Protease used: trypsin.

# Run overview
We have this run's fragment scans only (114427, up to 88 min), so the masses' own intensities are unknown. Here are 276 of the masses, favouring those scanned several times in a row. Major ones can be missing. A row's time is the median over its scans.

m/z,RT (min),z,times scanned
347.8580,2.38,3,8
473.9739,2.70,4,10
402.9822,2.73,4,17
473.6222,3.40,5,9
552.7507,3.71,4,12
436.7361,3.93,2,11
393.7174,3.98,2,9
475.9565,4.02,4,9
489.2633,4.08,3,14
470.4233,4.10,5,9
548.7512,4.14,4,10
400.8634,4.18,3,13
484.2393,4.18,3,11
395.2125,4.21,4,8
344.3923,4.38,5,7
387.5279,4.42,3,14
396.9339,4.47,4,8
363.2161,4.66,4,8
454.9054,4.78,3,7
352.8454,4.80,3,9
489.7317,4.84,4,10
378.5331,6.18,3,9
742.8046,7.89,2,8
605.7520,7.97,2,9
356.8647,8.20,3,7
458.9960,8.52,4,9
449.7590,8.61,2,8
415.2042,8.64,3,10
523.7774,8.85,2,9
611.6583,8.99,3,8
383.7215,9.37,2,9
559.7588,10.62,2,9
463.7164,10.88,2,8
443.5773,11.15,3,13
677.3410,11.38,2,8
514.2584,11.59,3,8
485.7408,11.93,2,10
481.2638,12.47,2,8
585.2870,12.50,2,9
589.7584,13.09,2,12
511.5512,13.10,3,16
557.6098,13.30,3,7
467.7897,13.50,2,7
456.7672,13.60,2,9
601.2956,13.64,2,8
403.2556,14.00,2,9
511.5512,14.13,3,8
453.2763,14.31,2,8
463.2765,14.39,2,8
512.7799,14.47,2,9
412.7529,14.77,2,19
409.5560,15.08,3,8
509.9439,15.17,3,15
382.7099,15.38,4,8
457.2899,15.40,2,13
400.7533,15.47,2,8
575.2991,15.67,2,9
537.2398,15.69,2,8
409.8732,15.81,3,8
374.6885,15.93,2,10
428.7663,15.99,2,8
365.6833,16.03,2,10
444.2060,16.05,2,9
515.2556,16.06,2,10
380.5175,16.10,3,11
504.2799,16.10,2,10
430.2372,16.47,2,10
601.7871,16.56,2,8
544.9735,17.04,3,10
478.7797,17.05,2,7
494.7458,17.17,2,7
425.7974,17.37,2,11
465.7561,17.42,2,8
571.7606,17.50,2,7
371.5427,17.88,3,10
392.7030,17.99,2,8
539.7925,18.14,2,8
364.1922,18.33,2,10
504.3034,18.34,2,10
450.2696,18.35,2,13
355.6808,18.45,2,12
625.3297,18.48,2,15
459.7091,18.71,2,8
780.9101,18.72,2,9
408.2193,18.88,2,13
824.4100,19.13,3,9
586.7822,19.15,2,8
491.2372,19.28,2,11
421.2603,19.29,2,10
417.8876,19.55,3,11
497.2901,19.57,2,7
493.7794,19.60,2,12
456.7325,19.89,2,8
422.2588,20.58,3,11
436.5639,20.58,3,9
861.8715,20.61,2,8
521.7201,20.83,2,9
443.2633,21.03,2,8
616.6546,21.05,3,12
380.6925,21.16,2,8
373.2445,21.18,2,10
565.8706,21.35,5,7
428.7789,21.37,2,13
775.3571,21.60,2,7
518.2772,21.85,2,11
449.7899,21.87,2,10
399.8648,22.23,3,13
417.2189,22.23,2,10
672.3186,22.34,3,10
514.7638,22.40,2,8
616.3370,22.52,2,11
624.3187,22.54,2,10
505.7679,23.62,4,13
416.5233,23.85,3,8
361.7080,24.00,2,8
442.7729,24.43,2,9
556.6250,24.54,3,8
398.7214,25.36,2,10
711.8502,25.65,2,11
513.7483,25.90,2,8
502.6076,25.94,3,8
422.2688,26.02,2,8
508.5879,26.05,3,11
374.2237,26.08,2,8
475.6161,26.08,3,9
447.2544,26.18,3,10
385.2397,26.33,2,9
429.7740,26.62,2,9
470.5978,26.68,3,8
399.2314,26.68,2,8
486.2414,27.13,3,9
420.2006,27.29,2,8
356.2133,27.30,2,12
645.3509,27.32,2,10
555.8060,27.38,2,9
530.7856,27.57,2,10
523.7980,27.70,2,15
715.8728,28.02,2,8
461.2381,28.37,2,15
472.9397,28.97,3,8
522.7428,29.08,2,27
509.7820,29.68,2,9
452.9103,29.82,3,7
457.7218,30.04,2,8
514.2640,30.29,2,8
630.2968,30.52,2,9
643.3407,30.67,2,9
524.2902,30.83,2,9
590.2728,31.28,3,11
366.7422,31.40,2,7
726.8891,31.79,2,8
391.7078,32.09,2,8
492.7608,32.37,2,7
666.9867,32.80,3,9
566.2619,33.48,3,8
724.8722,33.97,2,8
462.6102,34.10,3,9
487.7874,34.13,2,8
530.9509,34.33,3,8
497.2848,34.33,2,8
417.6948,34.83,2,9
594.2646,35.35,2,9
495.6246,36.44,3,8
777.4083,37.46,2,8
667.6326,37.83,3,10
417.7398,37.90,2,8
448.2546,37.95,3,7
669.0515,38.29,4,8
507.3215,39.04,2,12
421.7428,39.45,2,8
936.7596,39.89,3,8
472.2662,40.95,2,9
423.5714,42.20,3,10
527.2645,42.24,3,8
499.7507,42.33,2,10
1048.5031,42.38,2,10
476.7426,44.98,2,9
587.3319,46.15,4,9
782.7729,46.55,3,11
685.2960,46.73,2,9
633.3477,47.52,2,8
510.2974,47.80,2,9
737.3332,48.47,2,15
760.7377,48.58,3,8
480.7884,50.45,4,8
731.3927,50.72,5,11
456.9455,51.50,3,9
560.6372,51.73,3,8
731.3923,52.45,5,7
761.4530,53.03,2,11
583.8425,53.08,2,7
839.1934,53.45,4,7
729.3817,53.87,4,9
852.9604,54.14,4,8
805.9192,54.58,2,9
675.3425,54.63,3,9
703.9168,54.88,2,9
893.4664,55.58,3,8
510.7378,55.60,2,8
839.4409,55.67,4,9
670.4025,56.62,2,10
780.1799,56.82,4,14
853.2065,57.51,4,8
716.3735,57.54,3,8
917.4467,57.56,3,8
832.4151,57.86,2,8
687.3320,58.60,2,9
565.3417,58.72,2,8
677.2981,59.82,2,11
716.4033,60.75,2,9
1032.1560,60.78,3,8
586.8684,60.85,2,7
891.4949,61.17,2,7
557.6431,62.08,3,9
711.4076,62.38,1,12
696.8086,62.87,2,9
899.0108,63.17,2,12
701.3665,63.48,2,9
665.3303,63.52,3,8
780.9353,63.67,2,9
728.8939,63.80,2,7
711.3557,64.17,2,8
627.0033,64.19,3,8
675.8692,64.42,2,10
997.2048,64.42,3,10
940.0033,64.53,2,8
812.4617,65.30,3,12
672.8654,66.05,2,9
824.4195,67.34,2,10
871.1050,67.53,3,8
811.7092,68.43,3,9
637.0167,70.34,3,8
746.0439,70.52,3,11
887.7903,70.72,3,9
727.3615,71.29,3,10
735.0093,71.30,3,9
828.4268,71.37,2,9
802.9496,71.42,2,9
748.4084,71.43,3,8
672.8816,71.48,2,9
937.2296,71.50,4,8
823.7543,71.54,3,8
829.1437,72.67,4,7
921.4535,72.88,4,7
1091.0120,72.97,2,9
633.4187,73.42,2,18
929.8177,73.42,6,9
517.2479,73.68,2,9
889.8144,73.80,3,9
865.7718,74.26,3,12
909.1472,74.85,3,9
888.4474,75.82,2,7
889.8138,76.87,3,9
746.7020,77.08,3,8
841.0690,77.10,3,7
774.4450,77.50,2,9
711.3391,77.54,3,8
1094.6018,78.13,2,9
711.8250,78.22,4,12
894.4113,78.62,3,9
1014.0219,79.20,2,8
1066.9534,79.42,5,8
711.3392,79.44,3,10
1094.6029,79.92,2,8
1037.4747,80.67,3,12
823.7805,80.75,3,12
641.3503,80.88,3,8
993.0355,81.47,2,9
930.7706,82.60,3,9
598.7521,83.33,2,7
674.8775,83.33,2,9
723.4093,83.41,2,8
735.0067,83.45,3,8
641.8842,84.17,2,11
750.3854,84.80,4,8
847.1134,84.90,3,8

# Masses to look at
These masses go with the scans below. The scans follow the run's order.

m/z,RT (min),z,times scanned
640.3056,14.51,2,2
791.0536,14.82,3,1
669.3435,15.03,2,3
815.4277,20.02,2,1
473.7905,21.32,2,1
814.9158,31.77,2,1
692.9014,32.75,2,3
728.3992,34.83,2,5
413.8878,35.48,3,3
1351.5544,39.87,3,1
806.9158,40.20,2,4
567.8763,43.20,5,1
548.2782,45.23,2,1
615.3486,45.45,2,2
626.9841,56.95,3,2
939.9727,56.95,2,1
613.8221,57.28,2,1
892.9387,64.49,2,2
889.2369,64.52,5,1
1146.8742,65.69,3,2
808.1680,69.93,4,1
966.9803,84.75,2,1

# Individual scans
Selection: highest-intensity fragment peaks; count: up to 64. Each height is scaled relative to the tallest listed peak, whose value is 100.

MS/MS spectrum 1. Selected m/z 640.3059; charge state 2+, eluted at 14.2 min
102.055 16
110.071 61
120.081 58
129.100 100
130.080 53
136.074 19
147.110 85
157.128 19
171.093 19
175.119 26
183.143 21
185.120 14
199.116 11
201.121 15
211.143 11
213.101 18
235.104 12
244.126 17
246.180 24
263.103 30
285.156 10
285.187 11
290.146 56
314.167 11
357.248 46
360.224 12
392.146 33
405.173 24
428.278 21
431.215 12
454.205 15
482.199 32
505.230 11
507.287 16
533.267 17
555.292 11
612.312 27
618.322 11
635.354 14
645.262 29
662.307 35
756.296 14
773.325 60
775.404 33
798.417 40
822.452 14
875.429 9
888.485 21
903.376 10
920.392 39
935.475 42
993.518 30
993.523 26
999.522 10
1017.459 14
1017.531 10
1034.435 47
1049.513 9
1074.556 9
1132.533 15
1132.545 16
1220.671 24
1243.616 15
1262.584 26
Peaks accounted for: 102.055: a1, 110.071: imm H, 120.081: imm F, 136.074: imm Y, 147.110: y1, 246.180: y2, 360.224: y3, 454.205: a4, 482.199: b4, 507.287: y4, 618.322: y5-NH3, 635.354: y5, 645.262: b5, 756.296: b6-NH3, 773.325: b6, 798.417: y6, 903.376: b7-NH3, 920.392: b7, 935.475: y7, 1034.435: b8, 1049.513: y8, 1132.545: y9-H2O
Call: [Acetyl]-STNHYQFNVK - 0.99

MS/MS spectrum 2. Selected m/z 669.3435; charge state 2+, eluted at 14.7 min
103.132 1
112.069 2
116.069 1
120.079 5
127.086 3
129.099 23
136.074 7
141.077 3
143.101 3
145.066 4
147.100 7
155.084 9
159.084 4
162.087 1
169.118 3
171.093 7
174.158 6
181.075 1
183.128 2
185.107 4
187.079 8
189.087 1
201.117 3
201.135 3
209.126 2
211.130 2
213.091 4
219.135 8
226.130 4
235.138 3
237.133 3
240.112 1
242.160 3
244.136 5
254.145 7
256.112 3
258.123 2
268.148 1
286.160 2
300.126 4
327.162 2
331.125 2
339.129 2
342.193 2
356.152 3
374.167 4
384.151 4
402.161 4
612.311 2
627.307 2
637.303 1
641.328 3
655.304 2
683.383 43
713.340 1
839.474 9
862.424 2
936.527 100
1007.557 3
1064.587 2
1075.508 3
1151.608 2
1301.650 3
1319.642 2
Peaks accounted for: 331.125: b4, 342.193: y7++, 374.167: a5, 384.151: b5-H2O, 402.161: b5, 627.307: a8, 655.304: b8, 683.383: y7, 839.474: y9, 936.527: y10, 1007.557: y11, 1064.587: y12, 1151.608: y13
Call: GESGAPGVP[Oxidation]GIAGPR - 0.35 or something else - 0.65

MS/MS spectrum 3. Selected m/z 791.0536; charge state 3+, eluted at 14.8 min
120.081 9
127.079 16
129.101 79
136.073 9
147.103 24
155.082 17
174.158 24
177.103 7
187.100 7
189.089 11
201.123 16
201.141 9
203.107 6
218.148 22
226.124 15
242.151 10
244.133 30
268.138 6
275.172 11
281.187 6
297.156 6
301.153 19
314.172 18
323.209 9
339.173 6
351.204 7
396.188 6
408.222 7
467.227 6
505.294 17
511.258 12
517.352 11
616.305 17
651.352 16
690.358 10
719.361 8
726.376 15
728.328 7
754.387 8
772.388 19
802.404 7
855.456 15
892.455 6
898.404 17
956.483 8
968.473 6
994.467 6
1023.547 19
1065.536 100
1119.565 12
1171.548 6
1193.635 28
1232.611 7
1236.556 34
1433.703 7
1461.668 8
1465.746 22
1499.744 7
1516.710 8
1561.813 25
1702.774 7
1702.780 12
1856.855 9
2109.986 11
Peaks accounted for: 129.101: y1-H2O, 314.172: b7++, 616.305: y8, 802.404: y10, 855.456: b9, 1023.547: b11, 1516.710: y18
Call: KPTTAAGLDPAIGGGDM[Oxidation]SVGGGSGPGK - 0.60 or something else - 0.40

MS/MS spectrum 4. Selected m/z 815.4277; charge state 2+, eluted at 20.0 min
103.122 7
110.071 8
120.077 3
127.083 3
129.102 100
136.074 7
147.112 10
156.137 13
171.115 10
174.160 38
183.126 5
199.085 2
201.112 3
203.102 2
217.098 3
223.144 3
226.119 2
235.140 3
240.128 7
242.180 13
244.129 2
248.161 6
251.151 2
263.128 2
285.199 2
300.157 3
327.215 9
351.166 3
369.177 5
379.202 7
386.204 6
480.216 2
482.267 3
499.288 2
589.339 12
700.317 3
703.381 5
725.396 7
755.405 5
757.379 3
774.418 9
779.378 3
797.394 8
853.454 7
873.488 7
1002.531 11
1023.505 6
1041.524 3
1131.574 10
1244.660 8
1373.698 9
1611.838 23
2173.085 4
Peaks accounted for: 129.102: y1-H2O, 147.112: y1, 248.161: y2, 300.157: internal-EVA, 369.177: b3-NH3, 379.202: y3, 386.204: b3, 482.267: b4-NH3, 499.288: b4, 589.339: y5, 703.381: y6, 757.379: b6, 774.418: y7, 873.488: y8, 1002.531: y9, 1023.505: b9-H2O, 1041.524: b9, 1131.574: y10, 1244.660: y11, 1373.698: y12
Call: QKELEEVANPIMTK - 0.99

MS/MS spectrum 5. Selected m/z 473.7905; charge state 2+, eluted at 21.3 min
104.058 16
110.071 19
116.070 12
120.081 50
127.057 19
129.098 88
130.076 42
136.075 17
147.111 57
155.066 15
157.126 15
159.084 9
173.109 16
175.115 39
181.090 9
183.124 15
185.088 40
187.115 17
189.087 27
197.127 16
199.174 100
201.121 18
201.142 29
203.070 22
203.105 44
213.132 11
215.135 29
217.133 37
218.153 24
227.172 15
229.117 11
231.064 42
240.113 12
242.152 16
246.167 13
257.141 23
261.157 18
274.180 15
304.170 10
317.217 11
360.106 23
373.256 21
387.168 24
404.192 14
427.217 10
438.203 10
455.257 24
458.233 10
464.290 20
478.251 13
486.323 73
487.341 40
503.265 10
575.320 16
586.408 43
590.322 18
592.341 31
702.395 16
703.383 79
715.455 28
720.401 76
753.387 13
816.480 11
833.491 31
Peaks accounted for: 120.081: imm F, 147.111: y1, 201.121: y2-NH3, 218.153: y2, 227.172: b2, 317.217: y3, 404.192: internal-QQF, 464.290: y4, 575.320: y5-NH3, 592.341: y5, 703.383: y6-NH3, 720.401: y6, 833.491: y7
Call: LLQQFVAK - 0.99

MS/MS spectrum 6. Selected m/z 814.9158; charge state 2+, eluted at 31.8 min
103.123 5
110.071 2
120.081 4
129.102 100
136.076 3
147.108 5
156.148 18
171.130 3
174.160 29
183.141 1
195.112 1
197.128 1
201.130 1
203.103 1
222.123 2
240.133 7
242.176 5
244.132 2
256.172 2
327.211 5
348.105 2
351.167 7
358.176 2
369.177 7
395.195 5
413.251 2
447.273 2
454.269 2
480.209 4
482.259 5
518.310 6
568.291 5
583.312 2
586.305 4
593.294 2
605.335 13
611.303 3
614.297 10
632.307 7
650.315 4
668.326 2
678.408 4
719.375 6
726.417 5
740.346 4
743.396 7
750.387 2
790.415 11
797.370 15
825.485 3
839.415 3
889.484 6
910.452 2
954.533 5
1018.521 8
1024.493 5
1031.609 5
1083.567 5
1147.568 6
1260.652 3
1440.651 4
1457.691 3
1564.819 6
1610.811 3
Peaks accounted for: 129.102: y1-H2O, 222.123: b2-H2O, 240.133: b2, 351.167: b3-H2O, 369.177: b3, 395.195: y3, 454.269: a4, 482.259: b4, 583.312: a5, 593.294: b5-H2O, 605.335: y5, 611.303: b5, 719.375: y6, 726.417: y7-CH4SO, 740.346: b6, 750.387: y13-H2O++, 790.415: y7, 825.485: y8-CH4SO, 839.415: b7, 889.484: y8, 910.452: b8, 1018.521: y9, 1024.493: b9, 1083.567: y10-CH4SO, 1147.568: y10, 1260.652: y11
Call: [Gln->pyro-Glu]-QKELEEVANPIM[Oxidation]TK - 0.99

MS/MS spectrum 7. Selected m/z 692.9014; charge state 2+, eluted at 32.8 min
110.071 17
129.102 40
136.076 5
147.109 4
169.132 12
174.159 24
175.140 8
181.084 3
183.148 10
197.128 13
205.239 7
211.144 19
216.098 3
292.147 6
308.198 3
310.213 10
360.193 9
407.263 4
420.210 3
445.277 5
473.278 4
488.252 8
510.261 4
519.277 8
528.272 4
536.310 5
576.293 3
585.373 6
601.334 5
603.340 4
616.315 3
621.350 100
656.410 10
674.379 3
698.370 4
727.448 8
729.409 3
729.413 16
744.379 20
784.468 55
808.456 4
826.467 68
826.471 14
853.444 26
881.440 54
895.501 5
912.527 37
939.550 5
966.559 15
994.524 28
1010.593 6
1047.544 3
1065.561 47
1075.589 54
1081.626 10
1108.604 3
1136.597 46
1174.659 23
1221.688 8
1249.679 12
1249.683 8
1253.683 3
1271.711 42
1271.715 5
Peaks accounted for: 136.076: imm Y, 183.148: a2, 211.144: b2, 310.213: b3, 360.193: internal-PVY, 473.278: b4, 488.252: internal-PVYQ, 585.373: y5, 601.334: b5, 656.410: y6, 727.448: y7, 784.468: y8, 895.501: y9-NH3, 912.527: y9, 1075.589: y10, 1174.659: y11, 1271.711: y12
Call: IPVYQGAATPLVR - 0.99

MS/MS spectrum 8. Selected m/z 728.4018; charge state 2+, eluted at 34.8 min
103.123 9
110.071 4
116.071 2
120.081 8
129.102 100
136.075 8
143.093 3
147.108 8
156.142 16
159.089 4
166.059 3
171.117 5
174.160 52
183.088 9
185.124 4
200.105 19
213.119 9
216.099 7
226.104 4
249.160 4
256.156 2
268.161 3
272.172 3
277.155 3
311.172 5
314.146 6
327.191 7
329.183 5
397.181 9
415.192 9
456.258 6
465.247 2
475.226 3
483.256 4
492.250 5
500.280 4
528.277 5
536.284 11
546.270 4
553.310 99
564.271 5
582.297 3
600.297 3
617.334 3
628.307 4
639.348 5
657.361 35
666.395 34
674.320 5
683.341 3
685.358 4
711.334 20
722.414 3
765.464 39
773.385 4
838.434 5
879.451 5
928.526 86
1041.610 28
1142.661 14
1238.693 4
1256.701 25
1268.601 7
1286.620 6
Peaks accounted for: 136.075: imm Y, 200.105: b2, 216.099: internal-NT, 249.160: internal-LY-CO, 272.172: y2, 277.155: internal-LY, 311.172: internal-NTL-H2O, 314.146: b3, 329.183: internal-NTL, 397.181: b4-H2O, 415.192: b4, 456.258: y4, 500.280: a5, 528.277: b5, 536.284: y5-NH3, 553.310: y5, 666.395: y6, 674.320: b6-NH3, 765.464: y7, 773.385: b7-NH3, 928.526: y8, 1041.610: y9, 1142.661: y10, 1238.693: y11-H2O, 1256.701: y11
Call: AQNTLYVLPPSPR - 0.99

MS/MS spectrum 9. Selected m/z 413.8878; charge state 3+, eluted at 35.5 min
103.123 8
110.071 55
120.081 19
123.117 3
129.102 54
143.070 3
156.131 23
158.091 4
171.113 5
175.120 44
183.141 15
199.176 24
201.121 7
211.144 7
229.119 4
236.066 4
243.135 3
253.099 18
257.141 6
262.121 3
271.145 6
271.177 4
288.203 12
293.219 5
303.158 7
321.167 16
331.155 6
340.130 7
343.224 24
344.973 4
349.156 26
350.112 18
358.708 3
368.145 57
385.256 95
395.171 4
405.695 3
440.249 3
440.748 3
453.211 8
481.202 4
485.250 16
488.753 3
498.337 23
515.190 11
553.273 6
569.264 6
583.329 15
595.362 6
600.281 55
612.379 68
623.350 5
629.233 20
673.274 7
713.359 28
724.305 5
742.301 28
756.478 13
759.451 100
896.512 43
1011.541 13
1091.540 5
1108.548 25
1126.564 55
Peaks accounted for: 110.071: imm H, 120.081: imm F, 158.091: y1-NH3, 175.120: y1, 201.121: a2, 211.144: internal-LP, 229.119: b2, 262.121: internal-FN, 271.177: y2-NH3, 288.203: y2, 385.256: y3, 440.249: y7-NH3++, 440.748: y7-NH3++ isotope, 453.211: a4, 481.202: b4, 498.337: y4, 515.190: internal-DDHF, 595.362: y5-NH3, 612.379: y5, 724.305: b6-H2O, 742.301: b6, 759.451: y6, 896.512: y7, 1011.541: y8, 1108.548: y9-H2O, 1126.564: y9
Call: IDDHFNLPIR - 0.99

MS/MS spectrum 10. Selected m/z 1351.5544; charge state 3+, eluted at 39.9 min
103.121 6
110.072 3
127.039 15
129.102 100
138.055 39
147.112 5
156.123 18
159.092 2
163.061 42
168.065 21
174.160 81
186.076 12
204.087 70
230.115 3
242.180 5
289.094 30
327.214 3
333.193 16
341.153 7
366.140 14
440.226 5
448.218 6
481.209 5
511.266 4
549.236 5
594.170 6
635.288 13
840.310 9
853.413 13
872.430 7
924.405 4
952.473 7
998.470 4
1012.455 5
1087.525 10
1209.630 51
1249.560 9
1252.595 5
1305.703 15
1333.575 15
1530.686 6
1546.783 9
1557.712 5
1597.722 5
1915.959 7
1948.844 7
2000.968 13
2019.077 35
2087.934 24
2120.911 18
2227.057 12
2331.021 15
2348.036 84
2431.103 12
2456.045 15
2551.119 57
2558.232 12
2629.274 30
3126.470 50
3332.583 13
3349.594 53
Peaks accounted for: 110.072: imm H, 129.102: y1-H2O, 138.055: HexNAc fragment oxonium, 147.112: y1, 159.092: imm W, 168.065: HexNAc-2H2O oxonium, 186.076: HexNAc-H2O oxonium, 204.087: HexNAc oxonium, 333.193: y2, 366.140: HexHexNAc oxonium, 448.218: y3, 853.413: y6, 924.405: y14++, 952.473: y7, 1252.595: y9, 1948.844: y15, 2120.911: y17, 2348.036: Y0, 2551.119: Y1
Call: NLTATSYDDDYHVYEIDWK carrying about 1705 Da of N-glycan of unsettled composition - 0.90

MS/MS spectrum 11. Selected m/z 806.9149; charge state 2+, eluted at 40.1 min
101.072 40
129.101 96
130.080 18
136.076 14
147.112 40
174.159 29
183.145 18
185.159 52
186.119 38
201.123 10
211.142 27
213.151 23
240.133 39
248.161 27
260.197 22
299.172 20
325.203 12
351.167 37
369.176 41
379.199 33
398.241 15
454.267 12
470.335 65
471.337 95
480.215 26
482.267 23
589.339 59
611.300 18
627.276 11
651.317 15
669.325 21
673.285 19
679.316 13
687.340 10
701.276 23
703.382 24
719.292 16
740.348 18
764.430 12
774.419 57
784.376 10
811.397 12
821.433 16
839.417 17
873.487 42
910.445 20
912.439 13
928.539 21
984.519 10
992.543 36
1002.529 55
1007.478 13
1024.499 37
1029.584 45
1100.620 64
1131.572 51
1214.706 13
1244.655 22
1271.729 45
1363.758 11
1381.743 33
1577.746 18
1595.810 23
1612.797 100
Against scan 6, the neutral mass is about 16.00 Da lighter. Recurring here: scan 6's b2, b3, b4, b5, b6, b7, b8 and b9. Moved by the same mass: that scan's y3 to 379.199, y5 to 589.339, y6 to 703.382, y7 to 774.419, y8 to 873.487.
Peaks accounted for: 101.072: imm Q, 129.101: y1-H2O, 147.112: y1, 240.133: b2, 248.161: y2, 351.167: b3-H2O, 369.176: b3, 379.199: y3, 454.267: a4, 482.267: b4, 589.339: y5, 611.300: b5, 703.382: y6, 740.348: b6, 774.419: y7, 839.417: b7, 873.487: y8, 910.445: b8, 984.519: y9-H2O, 1002.529: y9, 1007.478: b9-NH3, 1024.499: b9, 1131.572: y10, 1244.655: y11
Call: [Gln->pyro-Glu]-QKELEEVANPIMTK - 0.99

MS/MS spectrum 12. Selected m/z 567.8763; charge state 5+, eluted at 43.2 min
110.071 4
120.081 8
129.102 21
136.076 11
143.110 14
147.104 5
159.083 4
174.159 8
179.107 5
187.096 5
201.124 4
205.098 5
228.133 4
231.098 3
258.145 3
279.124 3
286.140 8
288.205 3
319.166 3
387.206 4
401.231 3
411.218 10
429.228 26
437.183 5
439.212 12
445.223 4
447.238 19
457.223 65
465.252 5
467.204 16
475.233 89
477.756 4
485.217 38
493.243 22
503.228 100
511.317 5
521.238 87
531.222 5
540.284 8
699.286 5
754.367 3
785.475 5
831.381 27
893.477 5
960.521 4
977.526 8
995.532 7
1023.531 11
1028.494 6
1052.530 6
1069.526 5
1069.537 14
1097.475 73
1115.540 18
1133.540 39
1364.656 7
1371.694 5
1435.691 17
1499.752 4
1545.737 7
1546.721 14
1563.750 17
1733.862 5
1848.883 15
Peaks accounted for: 110.071: imm H, 120.081: imm F, 129.102: y1-H2O, 1069.526: y9, 1133.540: b23-H2O++, 1364.656: y12, 1371.694: y13-CH4SO, 1435.691: y13, 1499.752: y14-CH4SO, 1545.737: y14-H2O, 1546.721: y14-NH3, 1563.750: y14, 1733.862: y16, 1848.883: y17
Call: N[Deamidated]GTDGTLGVAVDAVQAASHPHHFM[Oxidation]GVTK selected as M+1 - 0.50 or NGTDGTLGVAVDAVQAASHPHHFM[Oxidation]GVTK selected as M+2 - 0.10 or something else - 0.40
The 1 Da shift has two readings: isotope or deamidation.

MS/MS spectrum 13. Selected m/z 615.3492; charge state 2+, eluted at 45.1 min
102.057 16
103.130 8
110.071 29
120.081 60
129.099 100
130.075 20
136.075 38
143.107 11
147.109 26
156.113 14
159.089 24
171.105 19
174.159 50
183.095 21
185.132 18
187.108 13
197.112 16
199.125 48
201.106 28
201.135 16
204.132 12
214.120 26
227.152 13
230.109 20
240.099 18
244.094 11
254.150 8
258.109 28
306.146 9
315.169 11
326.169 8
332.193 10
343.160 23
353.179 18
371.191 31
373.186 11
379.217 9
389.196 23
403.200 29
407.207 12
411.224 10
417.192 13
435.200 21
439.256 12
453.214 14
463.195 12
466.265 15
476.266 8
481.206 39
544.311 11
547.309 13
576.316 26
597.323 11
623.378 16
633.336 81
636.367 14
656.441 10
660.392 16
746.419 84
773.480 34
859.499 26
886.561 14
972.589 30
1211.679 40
Peaks accounted for: 120.081: imm F, 187.108: y2-NH3, 204.132: y2, 240.099: b2-H2O, 258.109: b2, 315.169: y3-NH3, 332.193: y3, 353.179: b3-H2O, 371.191: b3, 373.186: internal-PFQ, 466.265: b4-H2O, 576.316: y5, 633.336: y6, 636.367: b6-H2O, 746.419: y7, 859.499: y8, 972.589: y9
Call: QELILGPFQGK - 0.99

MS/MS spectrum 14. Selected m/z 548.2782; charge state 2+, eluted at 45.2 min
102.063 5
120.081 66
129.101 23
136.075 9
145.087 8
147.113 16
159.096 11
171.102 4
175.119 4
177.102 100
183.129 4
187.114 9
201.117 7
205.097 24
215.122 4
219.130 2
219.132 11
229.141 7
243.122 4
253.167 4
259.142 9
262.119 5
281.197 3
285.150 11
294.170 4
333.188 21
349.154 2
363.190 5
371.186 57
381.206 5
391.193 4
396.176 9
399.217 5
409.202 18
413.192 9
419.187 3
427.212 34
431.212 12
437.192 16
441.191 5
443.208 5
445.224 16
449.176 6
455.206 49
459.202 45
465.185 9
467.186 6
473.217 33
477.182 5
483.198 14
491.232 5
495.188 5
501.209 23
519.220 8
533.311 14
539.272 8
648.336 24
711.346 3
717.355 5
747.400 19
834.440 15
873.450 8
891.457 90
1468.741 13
Peaks accounted for: 120.081: imm F, 129.101: y1-H2O, 147.113: y1, 177.102: a2, 205.097: b2, 262.119: b3, 333.188: y2, 349.154: b4, 409.202: y7-NH3++, 533.311: y4, 539.272: precursor-H2O++, 648.336: y5, 747.400: y6, 834.440: y7, 873.450: y8-H2O, 891.457: y8
Call: GFGSVDSLWK - 0.99

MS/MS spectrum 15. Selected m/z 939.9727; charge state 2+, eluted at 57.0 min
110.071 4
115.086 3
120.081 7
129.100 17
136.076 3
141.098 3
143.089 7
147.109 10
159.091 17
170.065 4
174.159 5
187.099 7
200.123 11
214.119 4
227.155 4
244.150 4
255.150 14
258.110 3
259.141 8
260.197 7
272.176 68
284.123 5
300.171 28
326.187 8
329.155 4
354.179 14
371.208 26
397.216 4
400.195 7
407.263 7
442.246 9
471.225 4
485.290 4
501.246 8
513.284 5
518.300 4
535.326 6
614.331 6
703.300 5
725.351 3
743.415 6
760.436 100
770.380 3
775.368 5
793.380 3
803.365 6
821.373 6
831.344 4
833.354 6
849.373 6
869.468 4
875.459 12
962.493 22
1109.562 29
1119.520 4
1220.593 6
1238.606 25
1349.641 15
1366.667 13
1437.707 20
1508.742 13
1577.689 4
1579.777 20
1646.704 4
Peaks accounted for: 120.081: imm F, 159.091: imm W, 214.119: internal-AAA, 258.110: internal-QE, 260.197: y2, 272.176: a2, 300.171: b2, 354.179: internal-PQQ, 371.208: b3, 407.263: y3, 442.246: b4, 485.290: a5, 501.246: internal-PQQF, 513.284: b5, 518.300: y4-NH3, 535.326: y4, 614.331: internal-PQQFL, 743.415: y6-NH3, 760.436: y6, 770.380: b7, 875.459: y7, 962.493: y8, 1109.562: y9, 1119.520: b10, 1220.593: y10-H2O, 1238.606: y10, 1349.641: y11-NH3, 1366.667: y11, 1437.707: y12, 1508.742: y13, 1579.777: y14
Call: WIAAAQEFSDPQQFLK - 0.99

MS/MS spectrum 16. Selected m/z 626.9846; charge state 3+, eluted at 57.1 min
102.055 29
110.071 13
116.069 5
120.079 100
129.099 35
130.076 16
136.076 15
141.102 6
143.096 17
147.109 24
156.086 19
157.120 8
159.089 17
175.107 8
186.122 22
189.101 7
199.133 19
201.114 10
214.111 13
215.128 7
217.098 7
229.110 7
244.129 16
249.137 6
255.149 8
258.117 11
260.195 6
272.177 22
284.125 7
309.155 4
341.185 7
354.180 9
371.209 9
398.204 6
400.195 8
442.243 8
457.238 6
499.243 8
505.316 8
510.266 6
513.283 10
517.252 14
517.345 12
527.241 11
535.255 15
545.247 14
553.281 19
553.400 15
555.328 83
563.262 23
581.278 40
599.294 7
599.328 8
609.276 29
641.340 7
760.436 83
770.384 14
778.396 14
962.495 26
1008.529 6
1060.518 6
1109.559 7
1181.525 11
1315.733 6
The same neutral mass as scan 15, in a different charge state and at about the same time. The peaks in common include scan 15's b3, b4, b5, b7, y2, y6, y8 and y9.
Peaks accounted for: 102.055: imm E, 120.079: imm F, 159.089: a1, 260.195: y2, 272.177: a2, 354.180: internal-PQQ, 371.209: b3, 442.243: b4, 513.283: b5, 641.340: b6, 760.436: y6, 770.384: b7, 962.495: y8, 1109.559: y9
Call: WIAAAQEFSDPQQFLK - 0.99

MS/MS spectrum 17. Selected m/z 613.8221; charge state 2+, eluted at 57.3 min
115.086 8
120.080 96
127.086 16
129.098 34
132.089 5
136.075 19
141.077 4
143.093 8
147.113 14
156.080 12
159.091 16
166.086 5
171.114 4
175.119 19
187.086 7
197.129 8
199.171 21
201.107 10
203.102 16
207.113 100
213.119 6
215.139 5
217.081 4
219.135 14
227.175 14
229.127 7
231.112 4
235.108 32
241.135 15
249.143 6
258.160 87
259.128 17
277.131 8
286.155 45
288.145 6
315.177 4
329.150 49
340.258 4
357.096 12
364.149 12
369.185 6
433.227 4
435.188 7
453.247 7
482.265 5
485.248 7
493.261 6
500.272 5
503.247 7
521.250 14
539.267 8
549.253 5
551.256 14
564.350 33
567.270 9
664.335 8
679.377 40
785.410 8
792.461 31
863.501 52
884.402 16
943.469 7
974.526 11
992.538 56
Peaks accounted for: 120.080: imm F, 136.075: imm Y, 175.119: y1, 207.113: a2, 227.175: internal-LI, 235.108: b2, 364.149: b3, 435.188: b4, 564.350: y4, 679.377: y5, 792.461: y6, 863.501: y7, 974.526: y8-H2O, 992.538: y8
Call: SFEAIDYLIR - 0.99

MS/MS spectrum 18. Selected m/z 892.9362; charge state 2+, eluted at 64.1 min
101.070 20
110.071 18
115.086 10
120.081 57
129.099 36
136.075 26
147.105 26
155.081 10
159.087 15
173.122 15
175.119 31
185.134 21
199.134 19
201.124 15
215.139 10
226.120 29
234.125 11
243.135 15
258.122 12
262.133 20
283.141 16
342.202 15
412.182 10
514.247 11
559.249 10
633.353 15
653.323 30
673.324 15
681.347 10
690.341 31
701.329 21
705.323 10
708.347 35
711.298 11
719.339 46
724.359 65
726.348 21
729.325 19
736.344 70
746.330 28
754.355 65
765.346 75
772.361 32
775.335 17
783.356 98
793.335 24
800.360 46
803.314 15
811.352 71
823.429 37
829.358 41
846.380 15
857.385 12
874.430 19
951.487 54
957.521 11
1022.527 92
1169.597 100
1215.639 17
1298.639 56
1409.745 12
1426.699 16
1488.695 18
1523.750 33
Peaks accounted for: 101.070: imm Q, 120.081: imm F, 136.075: imm Y, 175.119: y1, 234.125: a3, 283.141: internal-GPQ, 412.182: internal-GPQE, 653.323: y5, 701.329: internal-PQEFAQ, 724.359: y6, 823.429: y7, 951.487: y8, 1022.527: y9, 1169.597: y10, 1298.639: y11, 1426.699: y12, 1523.750: y13
Call: GFGPQEFAQVASYIDR - 0.99

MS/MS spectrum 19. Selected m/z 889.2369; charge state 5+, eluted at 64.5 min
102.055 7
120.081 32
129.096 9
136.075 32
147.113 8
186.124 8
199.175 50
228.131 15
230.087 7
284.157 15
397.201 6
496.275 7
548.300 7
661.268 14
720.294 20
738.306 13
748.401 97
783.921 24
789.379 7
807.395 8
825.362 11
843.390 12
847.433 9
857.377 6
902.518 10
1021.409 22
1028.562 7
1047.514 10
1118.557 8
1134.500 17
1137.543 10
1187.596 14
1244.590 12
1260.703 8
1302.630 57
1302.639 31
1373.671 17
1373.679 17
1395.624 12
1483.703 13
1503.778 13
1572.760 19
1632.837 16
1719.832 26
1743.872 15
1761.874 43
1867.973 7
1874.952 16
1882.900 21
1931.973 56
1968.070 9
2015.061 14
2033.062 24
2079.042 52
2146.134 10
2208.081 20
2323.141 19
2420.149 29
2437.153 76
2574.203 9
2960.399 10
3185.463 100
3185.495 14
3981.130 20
Peaks accounted for: none
Call: not identified

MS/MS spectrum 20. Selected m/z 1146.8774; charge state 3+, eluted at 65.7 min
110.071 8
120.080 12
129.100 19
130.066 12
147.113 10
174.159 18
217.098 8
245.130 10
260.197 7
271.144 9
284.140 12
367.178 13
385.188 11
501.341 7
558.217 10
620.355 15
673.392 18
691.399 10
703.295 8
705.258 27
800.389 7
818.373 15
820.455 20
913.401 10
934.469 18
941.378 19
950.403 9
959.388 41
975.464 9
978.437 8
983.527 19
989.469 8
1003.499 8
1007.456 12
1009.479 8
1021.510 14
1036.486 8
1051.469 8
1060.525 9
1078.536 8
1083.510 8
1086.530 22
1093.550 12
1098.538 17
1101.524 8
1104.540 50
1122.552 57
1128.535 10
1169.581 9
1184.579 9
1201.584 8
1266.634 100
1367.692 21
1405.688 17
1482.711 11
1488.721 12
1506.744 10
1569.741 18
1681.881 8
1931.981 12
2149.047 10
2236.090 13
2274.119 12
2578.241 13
Peaks accounted for: 110.071: imm H, 120.080: imm F, 147.113: y1, 245.130: b6-H2O++, 260.197: y2, 284.140: internal-PW, 367.178: internal-TPW-H2O, 385.188: internal-TPW, 501.341: y4, 620.355: b7, 673.392: y6, 691.399: b8, 820.455: y7, 934.469: b10, 983.527: y8, 1003.499: b11-H2O, 1021.510: b11, 1036.486: b20++, 1098.538: y9, 1101.524: y19-H2O++, 1104.540: b12-H2O, 1122.552: b12, 1169.581: y10, 1201.584: b13-H2O, 1266.634: y11, 1367.692: y12, 1405.688: b14, 1482.711: y13, 1488.721: b15-H2O, 1506.744: b15, 1569.741: y14
Call: AGALHGIAQDSTPWTFSESDTPADYFGDQLLK - 0.99

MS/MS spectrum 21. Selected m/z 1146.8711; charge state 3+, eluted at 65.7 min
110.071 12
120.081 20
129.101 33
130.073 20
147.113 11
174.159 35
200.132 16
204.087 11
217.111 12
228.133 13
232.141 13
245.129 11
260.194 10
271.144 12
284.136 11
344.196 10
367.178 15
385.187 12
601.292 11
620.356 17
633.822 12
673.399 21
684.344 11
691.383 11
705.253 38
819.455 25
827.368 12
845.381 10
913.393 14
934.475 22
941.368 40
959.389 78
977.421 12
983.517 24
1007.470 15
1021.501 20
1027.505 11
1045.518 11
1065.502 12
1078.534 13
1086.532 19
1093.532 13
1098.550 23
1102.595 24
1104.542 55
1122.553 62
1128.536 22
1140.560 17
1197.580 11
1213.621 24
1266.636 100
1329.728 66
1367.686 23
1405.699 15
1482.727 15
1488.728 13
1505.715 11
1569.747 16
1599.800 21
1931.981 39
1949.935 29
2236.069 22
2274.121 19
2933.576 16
Same precursor as scan 20 and at about the same time. The peaks in common include scan 20's y2, y6, y8, y9, y11, y12, y13 and y14.
Peaks accounted for: 110.071: imm H, 120.081: imm F, 147.113: y1, 245.129: b6-H2O++, 260.194: y2, 367.178: internal-TPW-H2O, 385.187: internal-TPW, 601.292: b13-H2O++, 620.356: b7, 633.822: y11++, 673.399: y6, 684.344: y12++, 691.383: b8, 819.455: b9, 934.475: b10, 983.517: y8, 1021.501: b11, 1098.550: y9, 1104.542: b12-H2O, 1122.553: b12, 1266.636: y11, 1367.686: y12, 1405.699: b14, 1482.727: y13, 1488.728: b15-H2O, 1569.747: y14
Call: AGALHGIAQDSTPWTFSESDTPADYFGDQLLK - 0.99

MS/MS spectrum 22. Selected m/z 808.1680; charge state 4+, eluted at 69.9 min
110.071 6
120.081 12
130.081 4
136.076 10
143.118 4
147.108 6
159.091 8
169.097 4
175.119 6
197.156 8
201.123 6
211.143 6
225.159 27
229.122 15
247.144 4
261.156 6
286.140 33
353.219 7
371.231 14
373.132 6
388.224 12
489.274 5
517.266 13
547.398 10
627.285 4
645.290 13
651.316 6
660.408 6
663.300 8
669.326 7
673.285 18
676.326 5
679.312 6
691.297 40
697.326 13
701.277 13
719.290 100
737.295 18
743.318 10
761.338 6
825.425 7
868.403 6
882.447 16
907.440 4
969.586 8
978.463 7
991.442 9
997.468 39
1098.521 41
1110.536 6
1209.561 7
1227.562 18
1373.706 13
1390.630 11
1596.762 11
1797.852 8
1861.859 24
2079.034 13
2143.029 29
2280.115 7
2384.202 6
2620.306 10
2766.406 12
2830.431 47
Peaks accounted for: 110.071: imm H, 120.081: imm F, 159.091: imm W, 201.123: a2, 229.122: b2, 261.156: y2, 286.140: b3, 679.312: y12-NH3++, 907.440: y7, 978.463: y8, 1098.521: y9-NH3, 1797.852: y17-CH4SO, 1861.859: y17, 2079.034: y20-CH4SO, 2143.029: y20, 2280.115: y21, 2620.306: y24, 2830.431: y26
Call: LDGLPIINLHPALPGAFDGTTHAIEM[Oxidation]AWNK selected as M+1 - 0.80 or something else - 0.20

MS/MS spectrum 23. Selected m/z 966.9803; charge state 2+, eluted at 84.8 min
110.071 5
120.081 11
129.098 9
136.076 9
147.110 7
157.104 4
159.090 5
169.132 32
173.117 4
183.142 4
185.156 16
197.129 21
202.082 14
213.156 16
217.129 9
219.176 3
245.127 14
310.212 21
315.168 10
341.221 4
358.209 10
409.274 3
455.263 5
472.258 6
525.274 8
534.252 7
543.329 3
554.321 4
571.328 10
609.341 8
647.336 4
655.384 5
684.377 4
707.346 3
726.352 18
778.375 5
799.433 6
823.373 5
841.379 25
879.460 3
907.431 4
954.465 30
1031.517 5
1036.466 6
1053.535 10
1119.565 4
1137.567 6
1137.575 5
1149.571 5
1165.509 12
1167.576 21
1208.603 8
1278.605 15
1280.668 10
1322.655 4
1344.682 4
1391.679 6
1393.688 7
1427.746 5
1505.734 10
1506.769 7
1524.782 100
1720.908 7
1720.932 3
Peaks accounted for: 147.110: y1, 202.082: b2, 315.168: b3, 525.274: b5-NH3, 534.252: y5, 647.336: y6, 655.384: b6, 778.375: y7, 907.431: y8, 1036.466: y9, 1137.575: b10-H2O, 1165.509: y10, 1278.605: y11, 1391.679: y12, 1505.734: y13
Call: SNILNLIEEEMLSANDK - 0.99

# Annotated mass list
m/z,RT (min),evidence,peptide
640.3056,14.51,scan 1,[Acetyl]-STNHYQFNVK
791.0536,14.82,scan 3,KPTTAAGLDPAIGGGDM[Oxidation]SVGGGSGPGK (uncertain)
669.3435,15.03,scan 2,GESGAPGVP[Oxidation]GIAGPR (only a guess)
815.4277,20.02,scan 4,QKELEEVANPIMTK
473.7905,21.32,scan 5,LLQQFVAK
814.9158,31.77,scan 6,[Gln->pyro-Glu]-QKELEEVANPIM[Oxidation]TK
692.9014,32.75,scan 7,IPVYQGAATPLVR
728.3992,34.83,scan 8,AQNTLYVLPPSPR
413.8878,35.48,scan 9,IDDHFNLPIR
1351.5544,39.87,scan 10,"NLTATSYDDDYHVYEIDWK with an N-glycan of about 1705 Da, composition not settled"
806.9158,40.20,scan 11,[Gln->pyro-Glu]-QKELEEVANPIMTK
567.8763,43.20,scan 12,N[Deamidated]GTDGTLGVAVDAVQAASHPHHFM[Oxidation]GVTK selected as M+1 (only a guess)
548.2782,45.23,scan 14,GFGSVDSLWK
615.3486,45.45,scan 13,QELILGPFQGK
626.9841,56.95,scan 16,WIAAAQEFSDPQQFLK
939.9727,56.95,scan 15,WIAAAQEFSDPQQFLK
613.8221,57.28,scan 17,SFEAIDYLIR
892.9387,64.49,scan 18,GFGPQEFAQVASYIDR
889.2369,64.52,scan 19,unlabelled
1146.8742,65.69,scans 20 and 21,AGALHGIAQDSTPWTFSESDTPADYFGDQLLK
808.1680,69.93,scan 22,LDGLPIINLHPALPGAFDGTTHAIEM[Oxidation]AWNK selected as M+1 (uncertain)
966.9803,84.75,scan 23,SNILNLIEEEMLSANDK